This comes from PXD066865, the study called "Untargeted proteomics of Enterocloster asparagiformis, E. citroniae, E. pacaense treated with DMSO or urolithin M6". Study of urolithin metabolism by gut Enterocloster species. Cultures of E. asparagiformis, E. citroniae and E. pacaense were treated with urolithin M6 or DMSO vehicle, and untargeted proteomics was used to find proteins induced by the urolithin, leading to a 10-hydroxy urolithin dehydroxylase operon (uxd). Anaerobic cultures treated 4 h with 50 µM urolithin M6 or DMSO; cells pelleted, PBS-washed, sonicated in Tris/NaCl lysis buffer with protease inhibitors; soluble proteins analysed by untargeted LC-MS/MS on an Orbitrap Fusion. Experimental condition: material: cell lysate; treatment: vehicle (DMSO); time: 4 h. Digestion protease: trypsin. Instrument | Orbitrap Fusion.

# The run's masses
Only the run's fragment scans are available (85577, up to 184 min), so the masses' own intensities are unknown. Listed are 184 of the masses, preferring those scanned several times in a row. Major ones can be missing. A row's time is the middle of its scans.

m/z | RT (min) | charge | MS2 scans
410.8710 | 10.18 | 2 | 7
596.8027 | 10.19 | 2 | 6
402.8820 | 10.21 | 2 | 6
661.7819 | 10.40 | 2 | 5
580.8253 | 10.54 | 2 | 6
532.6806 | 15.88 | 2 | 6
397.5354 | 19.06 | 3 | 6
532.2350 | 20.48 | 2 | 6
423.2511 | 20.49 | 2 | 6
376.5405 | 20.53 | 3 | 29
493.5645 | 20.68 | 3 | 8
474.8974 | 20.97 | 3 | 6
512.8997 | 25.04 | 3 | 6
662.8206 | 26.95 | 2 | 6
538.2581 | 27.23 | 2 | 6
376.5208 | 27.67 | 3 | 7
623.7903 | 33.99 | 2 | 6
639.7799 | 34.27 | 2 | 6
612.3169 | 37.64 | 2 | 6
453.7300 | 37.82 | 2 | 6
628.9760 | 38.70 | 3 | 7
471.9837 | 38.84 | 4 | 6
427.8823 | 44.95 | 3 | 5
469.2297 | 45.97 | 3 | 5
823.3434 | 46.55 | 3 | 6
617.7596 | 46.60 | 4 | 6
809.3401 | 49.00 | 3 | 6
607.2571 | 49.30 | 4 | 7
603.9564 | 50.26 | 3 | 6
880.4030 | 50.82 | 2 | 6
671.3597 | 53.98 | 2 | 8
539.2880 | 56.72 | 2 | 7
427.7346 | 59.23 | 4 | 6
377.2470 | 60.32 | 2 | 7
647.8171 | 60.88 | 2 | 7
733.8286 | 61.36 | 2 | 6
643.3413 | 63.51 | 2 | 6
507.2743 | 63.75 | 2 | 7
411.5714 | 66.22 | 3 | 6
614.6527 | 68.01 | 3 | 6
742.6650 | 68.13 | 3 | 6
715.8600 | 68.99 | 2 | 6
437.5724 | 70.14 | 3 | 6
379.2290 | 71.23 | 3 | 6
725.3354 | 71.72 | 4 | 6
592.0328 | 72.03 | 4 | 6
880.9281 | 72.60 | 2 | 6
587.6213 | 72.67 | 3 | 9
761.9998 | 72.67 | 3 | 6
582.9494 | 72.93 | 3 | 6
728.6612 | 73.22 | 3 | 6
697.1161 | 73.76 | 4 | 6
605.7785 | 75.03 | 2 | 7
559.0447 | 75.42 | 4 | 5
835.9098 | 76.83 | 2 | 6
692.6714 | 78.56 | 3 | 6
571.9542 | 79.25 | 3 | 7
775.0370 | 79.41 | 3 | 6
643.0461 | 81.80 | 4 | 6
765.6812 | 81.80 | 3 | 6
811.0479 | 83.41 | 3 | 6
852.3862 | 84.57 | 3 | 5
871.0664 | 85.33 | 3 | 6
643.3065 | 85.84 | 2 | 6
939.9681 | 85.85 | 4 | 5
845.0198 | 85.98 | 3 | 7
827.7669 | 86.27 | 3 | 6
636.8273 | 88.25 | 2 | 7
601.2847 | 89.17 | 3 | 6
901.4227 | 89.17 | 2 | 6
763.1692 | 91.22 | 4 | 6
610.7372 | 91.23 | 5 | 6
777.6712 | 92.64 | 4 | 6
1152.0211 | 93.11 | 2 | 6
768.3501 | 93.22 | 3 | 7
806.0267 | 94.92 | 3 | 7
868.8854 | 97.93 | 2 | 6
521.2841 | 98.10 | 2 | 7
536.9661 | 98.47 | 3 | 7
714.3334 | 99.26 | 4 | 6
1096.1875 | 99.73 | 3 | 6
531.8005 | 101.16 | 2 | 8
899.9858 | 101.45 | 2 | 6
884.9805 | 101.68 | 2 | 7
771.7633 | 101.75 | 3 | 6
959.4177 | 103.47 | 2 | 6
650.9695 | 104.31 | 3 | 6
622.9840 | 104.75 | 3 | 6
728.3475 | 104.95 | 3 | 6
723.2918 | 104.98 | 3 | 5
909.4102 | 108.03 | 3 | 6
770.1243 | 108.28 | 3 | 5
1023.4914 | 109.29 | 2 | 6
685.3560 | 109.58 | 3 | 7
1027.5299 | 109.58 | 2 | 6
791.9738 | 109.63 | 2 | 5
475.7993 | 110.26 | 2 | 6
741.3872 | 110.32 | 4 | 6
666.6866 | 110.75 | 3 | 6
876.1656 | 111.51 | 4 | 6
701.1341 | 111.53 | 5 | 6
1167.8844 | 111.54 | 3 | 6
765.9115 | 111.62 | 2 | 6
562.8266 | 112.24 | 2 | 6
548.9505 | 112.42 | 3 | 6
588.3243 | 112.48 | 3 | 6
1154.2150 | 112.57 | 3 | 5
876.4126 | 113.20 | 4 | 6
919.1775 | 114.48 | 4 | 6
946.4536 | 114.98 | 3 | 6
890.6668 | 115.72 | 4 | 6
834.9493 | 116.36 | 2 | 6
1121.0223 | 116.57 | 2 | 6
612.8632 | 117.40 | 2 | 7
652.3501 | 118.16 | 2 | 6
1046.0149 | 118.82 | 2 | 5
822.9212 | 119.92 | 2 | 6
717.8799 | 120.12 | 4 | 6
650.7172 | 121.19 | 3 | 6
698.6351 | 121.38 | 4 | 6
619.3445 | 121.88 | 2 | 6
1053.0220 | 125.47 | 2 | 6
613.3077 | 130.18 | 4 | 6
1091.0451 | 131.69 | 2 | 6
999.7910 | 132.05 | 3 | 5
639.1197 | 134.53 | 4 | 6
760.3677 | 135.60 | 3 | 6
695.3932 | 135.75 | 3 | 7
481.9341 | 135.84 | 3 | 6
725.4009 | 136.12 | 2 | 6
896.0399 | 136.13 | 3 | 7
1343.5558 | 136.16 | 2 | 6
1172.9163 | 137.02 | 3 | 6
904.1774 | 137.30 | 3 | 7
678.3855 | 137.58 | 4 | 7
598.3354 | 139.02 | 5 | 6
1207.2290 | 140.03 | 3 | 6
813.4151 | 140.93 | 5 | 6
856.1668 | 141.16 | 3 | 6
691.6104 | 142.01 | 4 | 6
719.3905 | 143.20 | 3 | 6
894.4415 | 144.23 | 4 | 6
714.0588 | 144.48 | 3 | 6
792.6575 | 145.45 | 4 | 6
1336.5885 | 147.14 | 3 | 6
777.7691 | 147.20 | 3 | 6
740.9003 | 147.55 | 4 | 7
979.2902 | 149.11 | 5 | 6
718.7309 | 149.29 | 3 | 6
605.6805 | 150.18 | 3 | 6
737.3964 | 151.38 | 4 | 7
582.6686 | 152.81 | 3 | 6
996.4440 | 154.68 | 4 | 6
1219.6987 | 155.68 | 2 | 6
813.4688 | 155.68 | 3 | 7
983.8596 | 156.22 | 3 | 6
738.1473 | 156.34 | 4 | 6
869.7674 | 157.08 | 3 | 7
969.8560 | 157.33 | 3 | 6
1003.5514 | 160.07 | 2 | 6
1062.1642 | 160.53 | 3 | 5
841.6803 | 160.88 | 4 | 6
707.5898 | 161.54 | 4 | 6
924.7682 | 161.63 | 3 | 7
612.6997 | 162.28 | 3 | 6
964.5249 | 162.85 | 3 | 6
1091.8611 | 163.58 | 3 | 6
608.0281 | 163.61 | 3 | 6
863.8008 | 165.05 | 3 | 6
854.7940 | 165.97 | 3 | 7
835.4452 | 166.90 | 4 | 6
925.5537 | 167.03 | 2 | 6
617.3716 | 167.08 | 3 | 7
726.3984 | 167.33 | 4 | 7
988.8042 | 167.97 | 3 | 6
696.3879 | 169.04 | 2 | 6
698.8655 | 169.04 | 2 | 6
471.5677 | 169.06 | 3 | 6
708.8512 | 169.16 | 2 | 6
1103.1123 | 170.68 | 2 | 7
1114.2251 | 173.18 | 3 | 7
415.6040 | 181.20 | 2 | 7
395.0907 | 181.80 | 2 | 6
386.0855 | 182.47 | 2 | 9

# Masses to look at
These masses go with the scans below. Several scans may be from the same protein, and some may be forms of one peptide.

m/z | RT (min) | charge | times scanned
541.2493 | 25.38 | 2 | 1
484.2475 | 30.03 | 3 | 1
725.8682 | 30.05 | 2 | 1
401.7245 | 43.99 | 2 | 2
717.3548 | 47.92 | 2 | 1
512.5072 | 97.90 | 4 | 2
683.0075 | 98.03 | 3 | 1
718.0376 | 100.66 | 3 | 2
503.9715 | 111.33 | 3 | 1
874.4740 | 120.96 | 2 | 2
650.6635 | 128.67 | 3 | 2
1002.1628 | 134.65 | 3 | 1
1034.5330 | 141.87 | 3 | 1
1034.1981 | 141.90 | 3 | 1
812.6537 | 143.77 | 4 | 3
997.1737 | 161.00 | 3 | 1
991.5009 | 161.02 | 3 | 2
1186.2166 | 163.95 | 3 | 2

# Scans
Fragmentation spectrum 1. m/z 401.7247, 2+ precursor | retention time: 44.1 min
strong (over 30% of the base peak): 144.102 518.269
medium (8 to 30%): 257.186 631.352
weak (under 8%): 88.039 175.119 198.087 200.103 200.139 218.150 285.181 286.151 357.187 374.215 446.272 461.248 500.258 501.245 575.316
Fragment matches:
175.119 → y1
446.272 → y4
575.316 → y5
200.139 → a2
Proposed peptide: NLETAVR
P(correct): 75%
Lower-ranked matches: anything else - 25%

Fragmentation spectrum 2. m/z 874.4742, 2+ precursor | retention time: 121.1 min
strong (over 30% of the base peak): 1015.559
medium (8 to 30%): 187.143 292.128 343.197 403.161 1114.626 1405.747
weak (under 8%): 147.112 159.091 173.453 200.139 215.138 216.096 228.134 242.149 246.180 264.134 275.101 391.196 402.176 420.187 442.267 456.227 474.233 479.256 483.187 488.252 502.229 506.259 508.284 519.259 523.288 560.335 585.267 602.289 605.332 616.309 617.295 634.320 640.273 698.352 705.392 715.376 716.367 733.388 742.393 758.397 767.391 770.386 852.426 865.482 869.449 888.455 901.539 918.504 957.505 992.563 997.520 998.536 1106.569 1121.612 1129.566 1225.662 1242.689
Fragment matches:
147.112 → y1
246.180 → y2
560.335 → y5
918.504 → y9
1015.559 → y10
508.284 → y10++
1114.626 → y11
1242.689 → y12
1405.747 → y13
215.138 → b2
343.197 → b3
506.259 → b4
634.320 → b5
733.388 → b6
998.536 → y10-NH3
1225.662 → y12-NH3
758.397 → y14-H2O++
488.252 → b4-H2O
616.309 → b5-H2O
617.295 → b5-NH3
715.376 → b6-H2O
716.367 → b6-NH3
869.449 → b8-H2O
187.143 → a2
705.392 → a6
200.139 → internal QV-CO
228.134 → internal QV
242.149 → internal LQ
264.134 → internal QY-CO
292.128 → internal QY
391.196 → internal YQV
420.187 → internal QYQ
456.227 → internal PGGML
519.259 → internal QYQV
Proposed peptide: TLQYQVPGGMLSNLVK
P(correct): 99%
Lower-ranked matches: -

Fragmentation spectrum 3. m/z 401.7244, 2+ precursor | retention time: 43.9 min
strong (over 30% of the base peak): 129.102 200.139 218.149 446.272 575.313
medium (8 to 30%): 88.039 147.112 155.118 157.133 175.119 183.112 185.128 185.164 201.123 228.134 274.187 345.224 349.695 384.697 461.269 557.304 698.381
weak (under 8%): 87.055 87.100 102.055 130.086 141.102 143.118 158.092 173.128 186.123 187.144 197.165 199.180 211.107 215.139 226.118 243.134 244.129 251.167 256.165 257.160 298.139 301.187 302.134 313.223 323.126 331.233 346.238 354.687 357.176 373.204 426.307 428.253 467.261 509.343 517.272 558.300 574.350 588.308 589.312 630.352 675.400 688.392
Fragment matches:
175.119 → y1
274.187 → y2
345.224 → y3
446.272 → y4
575.313 → y5
688.392 → y6
228.134 → b2
357.176 → b3
158.092 → y1-NH3
257.160 → y2-NH3
557.304 → y5-H2O
211.107 → b2-NH3
87.055 → a1
200.139 → a2
215.139 → internal LE-CO
243.134 → internal LE
302.134 → internal ETA
102.055 → E immonium
Proposed peptide: NLETAVR
P(correct): 95%
Lower-ranked matches: -

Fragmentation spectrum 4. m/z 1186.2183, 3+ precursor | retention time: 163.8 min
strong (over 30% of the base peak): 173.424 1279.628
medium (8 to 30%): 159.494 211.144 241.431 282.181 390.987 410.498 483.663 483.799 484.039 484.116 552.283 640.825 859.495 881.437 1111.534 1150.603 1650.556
Fragment matches:
552.283 → y4
1111.534 → y9
1279.628 → y11
282.181 → internal PLA
Proposed peptide: AVEAGC[+58.0055]EIIDC[+58.0055]AMSPLALGTSQPATEVMVETFR selected as M+1
P(correct): 60%
Lower-ranked matches: anything else - 40%

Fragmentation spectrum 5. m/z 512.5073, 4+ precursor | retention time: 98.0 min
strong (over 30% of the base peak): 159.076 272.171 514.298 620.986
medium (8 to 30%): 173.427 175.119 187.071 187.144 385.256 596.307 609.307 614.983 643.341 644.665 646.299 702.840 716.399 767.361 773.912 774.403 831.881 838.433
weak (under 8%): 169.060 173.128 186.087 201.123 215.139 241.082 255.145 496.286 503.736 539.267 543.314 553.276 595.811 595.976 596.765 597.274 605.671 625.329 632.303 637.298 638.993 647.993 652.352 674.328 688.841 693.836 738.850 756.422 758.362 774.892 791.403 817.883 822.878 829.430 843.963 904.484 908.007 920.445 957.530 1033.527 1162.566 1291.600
Fragment matches:
175.119 → y1
272.171 → y2
385.256 → y3
514.298 → y4
643.341 → y5
756.422 → y6
652.352 → y10++
716.399 → y11++
773.912 → y12++
838.433 → y13++
620.986 → y15+++
644.665 → y16+++
187.071 → b2
596.765 → b10++
1291.600 → b11
646.299 → b11++
702.840 → b12++
767.361 → b13++
831.881 → b14++
255.145 → y2-NH3
496.286 → y4-H2O
625.329 → y5-H2O
829.430 → y13-H2O++
169.060 → b2-H2O
637.298 → b11-H2O++
693.836 → b12-H2O++
758.362 → b13-H2O++
822.878 → b14-H2O++
159.076 → a2
186.087 → internal GQ
Proposed peptide: DAGQEDKYREVLEEIPR
P(correct): 99%
Lower-ranked matches: -

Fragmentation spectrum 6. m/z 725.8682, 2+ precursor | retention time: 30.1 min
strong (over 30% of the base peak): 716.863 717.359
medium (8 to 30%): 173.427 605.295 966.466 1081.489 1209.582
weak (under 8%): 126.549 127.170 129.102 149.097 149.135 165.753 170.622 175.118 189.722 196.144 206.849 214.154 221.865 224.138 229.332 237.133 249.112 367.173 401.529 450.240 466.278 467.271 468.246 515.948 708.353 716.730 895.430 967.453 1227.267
Fragment matches:
175.118 → y1
466.278 → y3
895.430 → y7
966.466 → y8
1081.489 → y9
1209.582 → y10
605.295 → y10++
224.138 → b2-H2O
468.246 → b4-NH3
967.453 → b9-H2O
214.154 → a2
716.863 → parent-H2O++
717.359 → parent-NH3++
Proposed peptide: QLKDAGQEDKYR
P(correct): 99%
Lower-ranked matches: -

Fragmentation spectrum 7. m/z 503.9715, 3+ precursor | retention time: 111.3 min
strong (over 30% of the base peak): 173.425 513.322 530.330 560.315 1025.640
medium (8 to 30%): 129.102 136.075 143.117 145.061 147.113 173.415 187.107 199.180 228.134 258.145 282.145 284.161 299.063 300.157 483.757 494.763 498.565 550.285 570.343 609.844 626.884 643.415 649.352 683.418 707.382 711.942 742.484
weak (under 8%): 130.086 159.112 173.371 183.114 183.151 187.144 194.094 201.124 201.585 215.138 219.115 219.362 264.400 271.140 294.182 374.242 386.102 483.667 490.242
Fragment matches:
147.113 → y1
374.242 → y3
530.330 → y5
643.415 → y6
742.484 → y7
1025.640 → y9
513.322 → y9++
570.343 → y10++
626.884 → y11++
711.942 → y13++
145.061 → b2
258.145 → b3
129.102 → y1-H2O
130.086 → y1-NH3
228.134 → internal LN
271.140 → internal GVN
284.161 → internal PK[+58.0055]
Proposed peptide: SGLLNPK[+58.0055]VLGVNIK
P(correct): 75%
Lower-ranked matches: anything else - 25%

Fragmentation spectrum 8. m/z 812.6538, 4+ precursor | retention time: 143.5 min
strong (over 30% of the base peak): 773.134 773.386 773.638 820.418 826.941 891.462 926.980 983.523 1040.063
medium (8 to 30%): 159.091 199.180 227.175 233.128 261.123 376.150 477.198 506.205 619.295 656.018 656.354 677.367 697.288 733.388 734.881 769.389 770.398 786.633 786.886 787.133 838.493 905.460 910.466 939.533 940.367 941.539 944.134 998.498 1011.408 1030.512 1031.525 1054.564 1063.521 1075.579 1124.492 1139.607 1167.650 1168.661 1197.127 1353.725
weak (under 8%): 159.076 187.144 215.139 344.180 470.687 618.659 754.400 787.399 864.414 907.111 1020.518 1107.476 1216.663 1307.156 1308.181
Fragment matches:
941.539 → y8
1216.663 → y10
1353.725 → y11
677.367 → y11++
734.881 → y12++
770.398 → y13++
826.941 → y14++
891.462 → y15++
926.980 → y16++
983.523 → y17++
656.018 → y17+++
1040.063 → y18++
1075.579 → y19++
1139.607 → y20++
1197.127 → y21++
1307.156 → y23++
905.460 → y24+++
1030.512 → y27+++
773.134 → y27++++
159.076 → b2
376.150 → internal PYD
477.198 → internal TPYD
656.354 → y17+++ isotope
773.386 → y27++++ isotope
773.638 → y27++++ 2nd isotope
Proposed peptide: GTPYDTGYDQALLAEIADHFQPIRDEALK
P(correct): 99%
Lower-ranked matches: -

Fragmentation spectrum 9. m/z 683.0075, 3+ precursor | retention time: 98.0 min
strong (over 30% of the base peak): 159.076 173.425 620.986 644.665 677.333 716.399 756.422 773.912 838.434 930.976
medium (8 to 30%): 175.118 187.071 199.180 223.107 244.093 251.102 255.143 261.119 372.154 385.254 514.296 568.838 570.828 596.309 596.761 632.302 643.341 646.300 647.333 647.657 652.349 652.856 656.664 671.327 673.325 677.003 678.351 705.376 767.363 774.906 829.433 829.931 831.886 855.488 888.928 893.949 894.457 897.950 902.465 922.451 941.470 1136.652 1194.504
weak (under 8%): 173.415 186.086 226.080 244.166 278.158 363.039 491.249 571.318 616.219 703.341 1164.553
Same neutral mass as scan 5, at another charge and at about the same time. The peaks in common include that scan's y5, y6, y10++, y11++, y12++, y13++, y15+++ and y16+++.
Fragment matches:
175.118 → y1
385.254 → y3
514.296 → y4
643.341 → y5
756.422 → y6
855.488 → y7
570.828 → y9++
652.349 → y10++
716.399 → y11++
773.912 → y12++
838.434 → y13++
902.465 → y14++
930.976 → y15++
620.986 → y15+++
644.665 → y16+++
187.071 → b2
244.093 → b3
372.154 → b4
616.219 → b6
596.761 → b10++
646.300 → b11++
767.363 → b13++
831.886 → b14++
255.143 → y2-NH3
829.433 → y13-H2O++
829.931 → y13-NH3++
893.949 → y14-NH3++
922.451 → y15-NH3++
226.080 → b3-H2O
159.076 → a2
677.003 → parent-H2O+++
677.333 → parent-NH3+++
186.086 → internal GQ
652.856 → y10++ isotope
894.457 → y14-NH3++ isotope
Proposed peptide: DAGQEDKYREVLEEIPR
P(correct): 99%
Lower-ranked matches: -

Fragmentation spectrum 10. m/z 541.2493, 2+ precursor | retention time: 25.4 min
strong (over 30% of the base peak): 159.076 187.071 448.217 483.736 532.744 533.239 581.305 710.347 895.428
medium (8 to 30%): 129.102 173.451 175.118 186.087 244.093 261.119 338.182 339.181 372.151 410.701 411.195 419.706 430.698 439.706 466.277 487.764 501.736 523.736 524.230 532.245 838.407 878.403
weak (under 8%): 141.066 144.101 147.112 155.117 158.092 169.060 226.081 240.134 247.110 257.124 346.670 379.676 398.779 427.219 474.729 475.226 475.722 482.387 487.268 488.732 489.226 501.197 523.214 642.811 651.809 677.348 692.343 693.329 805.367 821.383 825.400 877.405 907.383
Relative to scan 6, the neutral mass is about 369.24 Da lighter. Recurring here: scan 6's y1, y3 and y7.
Fragment matches:
175.118 → y1
338.182 → y2
466.277 → y3
581.305 → y4
710.347 → y5
838.407 → y6
419.706 → y6++
895.428 → y7
448.217 → y7++
483.736 → y8++
187.071 → b2
244.093 → b3
372.151 → b4
501.197 → b5
907.383 → b8
158.092 → y1-NH3
692.343 → y5-H2O
346.670 → y5-H2O++
821.383 → y6-NH3
410.701 → y6-H2O++
411.195 → y6-NH3++
878.403 → y7-NH3
439.706 → y7-NH3++
474.729 → y8-H2O++
475.226 → y8-NH3++
169.060 → b2-H2O
226.081 → b3-H2O
159.076 → a2
532.245 → parent-H2O++
186.087 → internal GQ
257.124 → internal AGQ
Proposed peptide: DAGQEDKYR
P(correct): 99%
Lower-ranked matches: -

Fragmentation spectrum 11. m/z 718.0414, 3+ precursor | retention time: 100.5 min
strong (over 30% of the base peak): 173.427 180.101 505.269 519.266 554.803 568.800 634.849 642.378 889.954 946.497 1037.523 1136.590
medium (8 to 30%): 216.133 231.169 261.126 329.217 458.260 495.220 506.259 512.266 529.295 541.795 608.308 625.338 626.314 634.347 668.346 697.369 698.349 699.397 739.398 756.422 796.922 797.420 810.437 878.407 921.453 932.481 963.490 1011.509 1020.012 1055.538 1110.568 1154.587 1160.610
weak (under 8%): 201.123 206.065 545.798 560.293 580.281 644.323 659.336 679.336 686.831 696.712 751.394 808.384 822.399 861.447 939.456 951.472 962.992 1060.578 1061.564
Fragment matches:
932.481 → y8
1060.578 → y9
796.922 → y14++
861.447 → y15++
946.497 → y17++
1020.012 → y18++
261.126 → b2
659.336 → b12++
1011.509 → y18-NH3++
797.420 → y14++ isotope
Proposed peptide: IM[+15.9949]LGEFGQTVKPFNAEVQK
P(correct): 90%
Lower-ranked matches: -

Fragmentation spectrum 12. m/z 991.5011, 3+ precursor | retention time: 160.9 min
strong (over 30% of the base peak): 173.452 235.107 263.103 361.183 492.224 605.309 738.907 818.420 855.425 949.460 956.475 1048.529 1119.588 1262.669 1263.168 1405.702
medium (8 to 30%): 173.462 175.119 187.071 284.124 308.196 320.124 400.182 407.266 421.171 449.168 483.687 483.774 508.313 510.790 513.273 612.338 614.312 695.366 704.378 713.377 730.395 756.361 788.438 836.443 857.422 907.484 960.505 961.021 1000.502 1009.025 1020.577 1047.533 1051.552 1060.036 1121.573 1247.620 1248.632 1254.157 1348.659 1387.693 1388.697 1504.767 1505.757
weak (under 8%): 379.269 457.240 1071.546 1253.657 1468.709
Fragment matches:
175.119 → y1
361.183 → y3
492.224 → y4
605.309 → y5
704.378 → y6
818.420 → y7
949.460 → y8
1048.529 → y9
1247.620 → y11
1348.659 → y12
1405.702 → y13
1504.767 → y14
1009.025 → y19++
1262.669 → y24++
263.103 → b2
320.124 → b3
449.168 → b4
756.361 → b7
855.425 → b8
956.475 → b9
1387.693 → y13-H2O
1000.502 → y19-NH3++
1253.657 → y24-H2O++
1254.157 → y24-NH3++
235.107 → a2
421.171 → a4
187.071 → internal GE
284.124 → internal GEP
308.196 → internal PPL
400.182 → internal PSSQ
407.266 → internal PPLV
508.313 → internal PPLVT
612.338 → internal PSSQIV
1248.632 → y11 isotope
1263.168 → y24++ isotope
1388.697 → y13-H2O isotope
1505.757 → y14 isotope
Proposed peptide: DFGEPPLVTPSSQIVGTQAVMNVIMGER
P(correct): 99%
Lower-ranked matches: -

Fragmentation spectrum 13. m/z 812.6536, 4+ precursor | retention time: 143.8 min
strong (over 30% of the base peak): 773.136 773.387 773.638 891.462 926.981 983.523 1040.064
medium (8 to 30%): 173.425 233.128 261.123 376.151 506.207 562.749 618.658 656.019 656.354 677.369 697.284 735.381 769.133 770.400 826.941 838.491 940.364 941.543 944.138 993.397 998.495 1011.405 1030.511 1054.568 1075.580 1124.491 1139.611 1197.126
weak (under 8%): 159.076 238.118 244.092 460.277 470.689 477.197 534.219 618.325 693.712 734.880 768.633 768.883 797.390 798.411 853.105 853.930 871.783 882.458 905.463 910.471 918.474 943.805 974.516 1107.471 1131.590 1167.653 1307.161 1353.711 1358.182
The same precursor as scan 8 and at about the same time. Shared peaks include scan 8's y18++, y19++, y20++, y21++, y23++, y24+++, y27+++ and y27++++.
Fragment matches:
460.277 → y4
941.543 → y8
677.369 → y11++
734.880 → y12++
770.400 → y13++
826.941 → y14++
891.462 → y15++
926.981 → y16++
618.325 → y16+++
983.523 → y17++
656.019 → y17+++
1040.064 → y18++
693.712 → y18+++
1075.580 → y19++
1139.611 → y20++
1197.126 → y21++
1307.161 → y23++
871.783 → y23+++
905.463 → y24+++
943.805 → y25+++
1030.511 → y27+++
773.136 → y27++++
159.076 → b2
534.219 → b5
882.458 → y15-H2O++
918.474 → y16-NH3++
974.516 → y17-H2O++
238.118 → b3-H2O
233.128 → internal PY-CO
244.092 → internal DQ
261.123 → internal PY
376.151 → internal PYD
477.197 → internal TPYD
697.284 → internal PYDTGY
618.658 → y16+++ isotope
656.354 → y17+++ isotope
735.381 → y12++ isotope
773.387 → y27++++ isotope
773.638 → y27++++ 2nd isotope
944.138 → y25+++ isotope
Proposed peptide: GTPYDTGYDQALLAEIADHFQPIRDEALK
P(correct): 99%
Lower-ranked matches: -

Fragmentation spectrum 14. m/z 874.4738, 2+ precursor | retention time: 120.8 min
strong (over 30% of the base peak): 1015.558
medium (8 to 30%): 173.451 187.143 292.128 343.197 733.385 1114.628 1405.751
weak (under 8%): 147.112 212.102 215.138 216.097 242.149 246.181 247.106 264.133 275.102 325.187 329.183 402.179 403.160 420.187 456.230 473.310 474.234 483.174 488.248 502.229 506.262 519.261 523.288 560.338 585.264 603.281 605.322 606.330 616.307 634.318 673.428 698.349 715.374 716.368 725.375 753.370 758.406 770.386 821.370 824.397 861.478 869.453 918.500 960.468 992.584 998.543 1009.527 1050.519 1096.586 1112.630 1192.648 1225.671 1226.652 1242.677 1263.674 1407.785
Same precursor as scan 2 and at about the same time. Recurring here: scan 2's y1, y2, y5, y9, y10, y11, y12 and y13.
Fragment matches:
147.112 → y1
246.181 → y2
473.310 → y4
560.338 → y5
673.428 → y6
861.478 → y8
918.500 → y9
1015.558 → y10
1114.628 → y11
1242.677 → y12
1405.751 → y13
215.138 → b2
343.197 → b3
506.262 → b4
634.318 → b5
733.385 → b6
998.543 → y10-NH3
1225.671 → y12-NH3
758.406 → y14-H2O++
325.187 → b3-H2O
488.248 → b4-H2O
616.307 → b5-H2O
715.374 → b6-H2O
716.368 → b6-NH3
869.453 → b8-H2O
187.143 → a2
212.102 → internal PGG
242.149 → internal LQ
264.133 → internal QY-CO
292.128 → internal QY
420.187 → internal QYQ
456.230 → internal PGGML
Proposed peptide: TLQYQVPGGMLSNLVK
P(correct): 99%
Lower-ranked matches: -

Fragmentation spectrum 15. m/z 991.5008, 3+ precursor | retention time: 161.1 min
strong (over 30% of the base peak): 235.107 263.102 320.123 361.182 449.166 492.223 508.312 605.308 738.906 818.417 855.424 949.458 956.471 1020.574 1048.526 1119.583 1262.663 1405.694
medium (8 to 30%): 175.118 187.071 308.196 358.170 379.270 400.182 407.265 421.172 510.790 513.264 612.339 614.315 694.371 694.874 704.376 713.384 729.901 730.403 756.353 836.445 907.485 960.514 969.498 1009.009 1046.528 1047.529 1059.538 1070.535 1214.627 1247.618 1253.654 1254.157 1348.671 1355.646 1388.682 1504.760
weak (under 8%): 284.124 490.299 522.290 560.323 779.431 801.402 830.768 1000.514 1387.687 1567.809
Same precursor as scan 12 and at about the same time. The peaks in common include scan 12's y8, y9, y11, y12, y13, y14, y19++ and y24++.
Fragment matches:
175.118 → y1
361.182 → y3
492.223 → y4
605.308 → y5
704.376 → y6
818.417 → y7
949.458 → y8
1048.526 → y9
1247.618 → y11
1348.671 → y12
1405.694 → y13
1504.760 → y14
1009.009 → y19++
1059.538 → y20++
1262.663 → y24++
263.102 → b2
320.123 → b3
449.166 → b4
756.353 → b7
855.424 → b8
956.471 → b9
1355.646 → b13
1567.809 → b15
1387.687 → y13-H2O
1253.654 → y24-H2O++
1254.157 → y24-NH3++
235.107 → a2
421.172 → a4
187.071 → internal GE
284.124 → internal GEP
308.196 → internal PPL
358.170 → internal GTQA
400.182 → internal PSSQ
407.265 → internal PPLV
508.312 → internal PPLVT
513.264 → internal PSSQI
1388.682 → y13-H2O isotope
Proposed peptide: DFGEPPLVTPSSQIVGTQAVMNVIMGER
P(correct): 99%
Lower-ranked matches: -

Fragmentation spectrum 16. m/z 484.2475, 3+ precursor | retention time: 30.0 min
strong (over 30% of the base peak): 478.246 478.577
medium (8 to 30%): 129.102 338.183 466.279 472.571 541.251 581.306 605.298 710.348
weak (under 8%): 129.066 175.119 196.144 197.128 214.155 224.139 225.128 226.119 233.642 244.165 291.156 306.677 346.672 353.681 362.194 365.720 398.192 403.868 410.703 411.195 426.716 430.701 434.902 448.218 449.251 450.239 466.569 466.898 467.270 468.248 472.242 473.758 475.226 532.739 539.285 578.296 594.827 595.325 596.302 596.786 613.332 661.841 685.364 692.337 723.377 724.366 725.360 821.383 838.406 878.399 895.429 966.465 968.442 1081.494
The same neutral mass as scan 6, at another charge and at about the same time. Recurring here: scan 6's y1, y3, y7, y8, y9 and y10++.
Fragment matches:
175.119 → y1
338.183 → y2
466.279 → y3
233.642 → y3++
581.306 → y4
291.156 → y4++
710.348 → y5
838.406 → y6
895.429 → y7
448.218 → y7++
966.465 → y8
1081.494 → y9
541.251 → y9++
605.298 → y10++
403.868 → y10+++
661.841 → y11++
613.332 → b6
449.251 → y3-NH3
692.337 → y5-H2O
346.672 → y5-H2O++
821.383 → y6-NH3
410.703 → y6-H2O++
411.195 → y6-NH3++
878.399 → y7-NH3
475.226 → y8-NH3++
532.739 → y9-NH3++
596.786 → y10-NH3++
224.139 → b2-H2O
468.248 → b4-NH3
539.285 → b5-NH3
595.325 → b6-H2O
596.302 → b6-NH3
723.377 → b7-H2O
724.366 → b7-NH3
362.194 → b7-H2O++
426.716 → b8-H2O++
968.442 → b9-NH3
214.155 → a2
478.246 → parent-H2O+++
478.577 → parent-NH3+++
129.066 → internal AG
Proposed peptide: QLKDAGQEDKYR
P(correct): 99%
Lower-ranked matches: -

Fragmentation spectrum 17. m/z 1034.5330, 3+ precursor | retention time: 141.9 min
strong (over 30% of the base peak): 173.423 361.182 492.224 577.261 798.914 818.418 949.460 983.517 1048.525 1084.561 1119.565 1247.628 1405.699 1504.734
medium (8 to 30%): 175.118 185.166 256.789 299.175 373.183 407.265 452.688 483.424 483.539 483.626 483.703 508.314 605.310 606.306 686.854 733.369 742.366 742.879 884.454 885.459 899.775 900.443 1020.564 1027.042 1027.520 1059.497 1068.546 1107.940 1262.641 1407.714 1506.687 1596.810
Fragment matches:
175.118 → y1
361.182 → y3
492.224 → y4
605.310 → y5
818.418 → y7
949.460 → y8
1048.525 → y9
1119.565 → y10
1247.628 → y11
1405.699 → y13
1504.734 → y14
577.261 → b5
884.454 → b8
983.517 → b9
1084.561 → b10
742.366 → b14++
1596.810 → b15
798.914 → b15++
1027.042 → b20++
373.183 → b3-H2O
733.369 → b14-H2O++
407.265 → internal PPLV
508.314 → internal PPLVT
885.459 → b8 isotope
Proposed peptide: KDFGEPPLVTPSSQIVGTQAVMNVIMGER selected as M+1
P(correct): 99%
Lower-ranked matches: -

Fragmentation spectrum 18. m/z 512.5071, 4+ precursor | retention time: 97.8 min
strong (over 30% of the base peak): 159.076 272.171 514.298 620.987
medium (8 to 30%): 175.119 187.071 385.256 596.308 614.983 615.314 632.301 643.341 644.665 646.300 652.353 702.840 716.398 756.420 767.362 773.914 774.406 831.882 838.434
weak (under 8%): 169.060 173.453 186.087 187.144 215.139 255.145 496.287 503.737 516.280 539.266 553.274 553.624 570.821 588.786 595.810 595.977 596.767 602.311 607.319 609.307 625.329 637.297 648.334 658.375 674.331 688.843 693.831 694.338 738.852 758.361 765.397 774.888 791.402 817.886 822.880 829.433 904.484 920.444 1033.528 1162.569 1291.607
Same precursor as scan 5 and at about the same time. The peaks in common include scan 5's y5, y6, y10++, y11++, y12++, y13++, y15+++ and y16+++.
Fragment matches:
175.119 → y1
272.171 → y2
385.256 → y3
514.298 → y4
643.341 → y5
756.420 → y6
570.821 → y9++
652.353 → y10++
716.398 → y11++
773.914 → y12++
516.280 → y12+++
838.434 → y13++
620.987 → y15+++
644.665 → y16+++
187.071 → b2
596.767 → b10++
646.300 → b11++
702.840 → b12++
767.362 → b13++
831.882 → b14++
255.145 → y2-NH3
496.287 → y4-H2O
625.329 → y5-H2O
765.397 → y12-NH3++
829.433 → y13-H2O++
169.060 → b2-H2O
637.297 → b11-H2O++
693.831 → b12-H2O++
758.361 → b13-H2O++
822.880 → b14-H2O++
159.076 → a2
186.087 → internal GQ
694.338 → b12-H2O++ isotope
Proposed peptide: DAGQEDKYREVLEEIPR
P(correct): 99%
Lower-ranked matches: -

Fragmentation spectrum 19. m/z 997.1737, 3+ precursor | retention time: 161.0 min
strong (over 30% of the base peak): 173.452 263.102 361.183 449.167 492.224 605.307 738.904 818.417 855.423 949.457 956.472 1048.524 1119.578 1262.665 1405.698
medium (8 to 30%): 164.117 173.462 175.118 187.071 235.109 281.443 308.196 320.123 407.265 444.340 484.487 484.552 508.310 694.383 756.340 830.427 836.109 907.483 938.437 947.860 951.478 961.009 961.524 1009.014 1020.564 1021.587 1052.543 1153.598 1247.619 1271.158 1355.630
Fragment matches:
175.118 → y1
361.183 → y3
492.224 → y4
605.307 → y5
818.417 → y7
949.457 → y8
1048.524 → y9
1247.619 → y11
1405.698 → y13
263.102 → b2
320.123 → b3
449.167 → b4
855.423 → b8
956.472 → b9
951.478 → y18-H2O++
235.109 → a2
187.071 → internal GE
308.196 → internal PPL
407.265 → internal PPLV
508.310 → internal PPLVT
Proposed peptide: DFGEPPLVTP[+15.9949]SSQIVGTQAVMNVIMGER selected as M+1
P(correct): 85%
Lower-ranked matches: anything else - 15%

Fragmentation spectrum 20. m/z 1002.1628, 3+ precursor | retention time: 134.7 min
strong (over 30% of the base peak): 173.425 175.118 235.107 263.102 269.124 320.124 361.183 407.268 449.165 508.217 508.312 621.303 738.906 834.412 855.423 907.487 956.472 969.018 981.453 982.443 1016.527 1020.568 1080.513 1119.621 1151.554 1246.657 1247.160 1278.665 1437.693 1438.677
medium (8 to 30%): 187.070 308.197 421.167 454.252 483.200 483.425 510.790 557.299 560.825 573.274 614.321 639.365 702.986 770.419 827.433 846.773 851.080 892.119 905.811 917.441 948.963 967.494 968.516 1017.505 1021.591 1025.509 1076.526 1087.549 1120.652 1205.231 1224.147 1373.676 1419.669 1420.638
Compared with scan 12, this peptide measures about 31.99 Da heavier. Shared peaks include that scan's b2, b3, b4, b8, b9, y1 and y3. Moved by the same mass, divided by the ion's charge: scan 12's y8 to 981.453, y9 to 1080.513, y13 to 1437.693, y24++ to 1278.665.
Fragment matches:
175.118 → y1
361.183 → y3
508.217 → y4
621.303 → y5
834.412 → y7
981.453 → y8
1080.513 → y9
1151.554 → y10
1437.693 → y13
1278.665 → y24++
263.102 → b2
320.124 → b3
449.165 → b4
855.423 → b8
956.472 → b9
770.419 → y7-CH4SO
1087.549 → y10-CH4SO
1373.676 → y13-CH4SO
1419.669 → y13-H2O
1246.657 → y24-CH4SO++
235.107 → a2
827.433 → a8
187.070 → internal GE
308.197 → internal PPL
407.268 → internal PPLV
508.312 → internal PPLVT
1247.160 → y24-CH4SO++ isotope
Proposed peptide: DFGEPPLVTPSSQIVGTQAVM[+15.9949]NVIM[+15.9949]GER
P(correct): 99%
Lower-ranked matches: -

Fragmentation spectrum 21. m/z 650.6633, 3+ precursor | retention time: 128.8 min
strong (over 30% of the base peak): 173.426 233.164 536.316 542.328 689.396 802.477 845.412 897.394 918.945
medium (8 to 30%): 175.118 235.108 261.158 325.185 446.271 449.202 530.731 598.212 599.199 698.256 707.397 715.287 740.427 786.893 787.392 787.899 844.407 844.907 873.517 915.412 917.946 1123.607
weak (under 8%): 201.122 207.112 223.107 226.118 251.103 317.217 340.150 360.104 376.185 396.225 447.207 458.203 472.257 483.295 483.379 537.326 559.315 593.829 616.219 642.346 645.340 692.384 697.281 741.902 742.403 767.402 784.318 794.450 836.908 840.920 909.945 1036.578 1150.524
Fragment matches:
175.118 → y1
446.271 → y4
536.316 → y9++
593.829 → y10++
707.397 → y12++
787.899 → y13++
845.412 → y14++
918.945 → y15++
261.158 → b2
376.185 → b3
909.945 → y15-H2O++
233.164 → a2
Proposed peptide: IFDC[+58.0055]LNDIRNLETAVR
P(correct): 90%
Lower-ranked matches: -

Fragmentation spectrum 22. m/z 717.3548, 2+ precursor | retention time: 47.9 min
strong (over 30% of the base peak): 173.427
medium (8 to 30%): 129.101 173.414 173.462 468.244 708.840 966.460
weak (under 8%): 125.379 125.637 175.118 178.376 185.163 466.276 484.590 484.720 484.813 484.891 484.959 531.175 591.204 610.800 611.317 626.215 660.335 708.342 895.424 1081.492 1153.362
Against scan 16, the neutral mass is about 17.03 Da lighter. Recurring here: that scan's y1, y3, y7, y8 and y9.
Fragment matches:
175.118 → y1
466.276 → y3
895.424 → y7
966.460 → y8
1081.492 → y9
468.244 → b4
484.720 → b9++
708.342 → parent-H2O++
708.840 → parent-NH3++
Proposed peptide: [-17.0265]-QLKDAGQEDKYR
P(correct): 90%
Lower-ranked matches: -

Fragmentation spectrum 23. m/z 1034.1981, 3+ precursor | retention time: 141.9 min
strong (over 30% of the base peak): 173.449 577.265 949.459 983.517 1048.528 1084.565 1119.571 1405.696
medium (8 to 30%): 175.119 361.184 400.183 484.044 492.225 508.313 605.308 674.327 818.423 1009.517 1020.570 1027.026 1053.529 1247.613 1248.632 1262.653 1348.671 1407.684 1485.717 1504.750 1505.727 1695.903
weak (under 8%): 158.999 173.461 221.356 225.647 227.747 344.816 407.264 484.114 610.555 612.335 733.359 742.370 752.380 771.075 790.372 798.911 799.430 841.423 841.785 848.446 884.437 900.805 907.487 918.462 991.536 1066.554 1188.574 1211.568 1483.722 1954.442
Relative to scan 12, the neutral mass is about 128.09 Da heavier. Shared peaks include that scan's y7, y8, y9, y11, y12, y13, y14 and y24++. Shifted by that mass: scan 12's b4 to 577.265 (b5 here), b7 to 884.437 (b8 here), b8 to 983.517 (b9 here), b9 to 1084.565 (b10 here).
Fragment matches:
175.119 → y1
361.184 → y3
492.225 → y4
605.308 → y5
818.423 → y7
949.459 → y8
1048.528 → y9
1119.571 → y10
1247.613 → y11
1348.671 → y12
1405.696 → y13
1504.750 → y14
1262.653 → y24++
577.265 → b5
674.327 → b6
884.437 → b8
983.517 → b9
1084.565 → b10
1483.722 → b14
742.370 → b14++
798.911 → b15++
1695.903 → b16
848.446 → b16++
1027.026 → b20++
1248.632 → b24++
1066.554 → b10-H2O
733.359 → b14-H2O++
400.183 → internal PSSQ
407.264 → internal PPLV
508.313 → internal PPLVT
612.335 → internal PSSQIV
Proposed peptide: KDFGEPPLVTPSSQIVGTQAVMNVIMGER
P(correct): 99%
Lower-ranked matches: -

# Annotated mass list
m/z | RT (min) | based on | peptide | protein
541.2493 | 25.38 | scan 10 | DAGQEDKYR | Oxaloacetate decarboxylase alpha subunit (A0AA41K5X9)
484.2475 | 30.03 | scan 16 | QLKDAGQEDKYR | Oxaloacetate decarboxylase alpha subunit (A0AA41K5X9)
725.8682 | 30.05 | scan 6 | QLKDAGQEDKYR | Oxaloacetate decarboxylase alpha subunit (A0AA41K5X9)
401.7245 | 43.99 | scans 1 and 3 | NLETAVR | Oxaloacetate decarboxylase alpha subunit (A0AA41K5X9)
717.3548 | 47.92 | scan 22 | [-17.0265]-QLKDAGQEDKYR | Oxaloacetate decarboxylase alpha subunit (A0AA41K5X9)
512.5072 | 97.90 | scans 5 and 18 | DAGQEDKYREVLEEIPR | Oxaloacetate decarboxylase alpha subunit (A0AA41K5X9)
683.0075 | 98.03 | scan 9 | DAGQEDKYREVLEEIPR | Oxaloacetate decarboxylase alpha subunit (A0AA41K5X9)
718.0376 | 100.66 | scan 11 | IM[+15.9949]LGEFGQTVKPFNAEVQK | Oxaloacetate decarboxylase alpha subunit (A0AA41K5X9)
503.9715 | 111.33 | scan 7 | SGLLNPK[+58.0055]VLGVNIK (uncertain) | Oxaloacetate decarboxylase alpha subunit (A0AA41K5X9), if the peptide is right
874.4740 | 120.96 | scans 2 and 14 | TLQYQVPGGMLSNLVK | Oxaloacetate decarboxylase alpha subunit (A0AA41K5X9)
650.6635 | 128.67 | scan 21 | IFDC[+58.0055]LNDIRNLETAVR | Oxaloacetate decarboxylase alpha subunit (A0AA41K5X9)
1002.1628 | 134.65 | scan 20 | DFGEPPLVTPSSQIVGTQAVM[+15.9949]NVIM[+15.9949]GER | Oxaloacetate decarboxylase alpha subunit (A0AA41K5X9)
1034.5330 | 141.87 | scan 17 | KDFGEPPLVTPSSQIVGTQAVMNVIMGER selected as M+1 | Oxaloacetate decarboxylase alpha subunit (A0AA41K5X9)
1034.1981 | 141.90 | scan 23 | KDFGEPPLVTPSSQIVGTQAVMNVIMGER | Oxaloacetate decarboxylase alpha subunit (A0AA41K5X9)
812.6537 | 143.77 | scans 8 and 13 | GTPYDTGYDQALLAEIADHFQPIRDEALK | Oxaloacetate decarboxylase alpha subunit (A0AA41K5X9)
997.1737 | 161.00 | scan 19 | DFGEPPLVTP[+15.9949]SSQIVGTQAVMNVIMGER selected as M+1 | Oxaloacetate decarboxylase alpha subunit (A0AA41K5X9)
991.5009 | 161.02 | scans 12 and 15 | DFGEPPLVTPSSQIVGTQAVMNVIMGER | Oxaloacetate decarboxylase alpha subunit (A0AA41K5X9)
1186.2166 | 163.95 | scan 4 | AVEAGC[+58.0055]EIIDC[+58.0055]AMSPLALGTSQPATEVMVETFR selected as M+1 (uncertain) | Oxaloacetate decarboxylase alpha subunit (A0AA41K5X9), if the peptide is right

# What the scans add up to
- Scans 2, 3, 5, 6, 8, 9, 10, 11, 12, 13, 14, 15, 16, 17, 18, 19, 20, 21, 22 and 23: 10 peptides of Oxaloacetate decarboxylase alpha subunit (ABID13_002800, A0AA41K5X9, Enterocloster citroniae). These scans cover residues 120-135, 256-284, 299-334, 337-365 and 376-394 of its 470 residues. Scans 1, 4 and 7 may belong here too.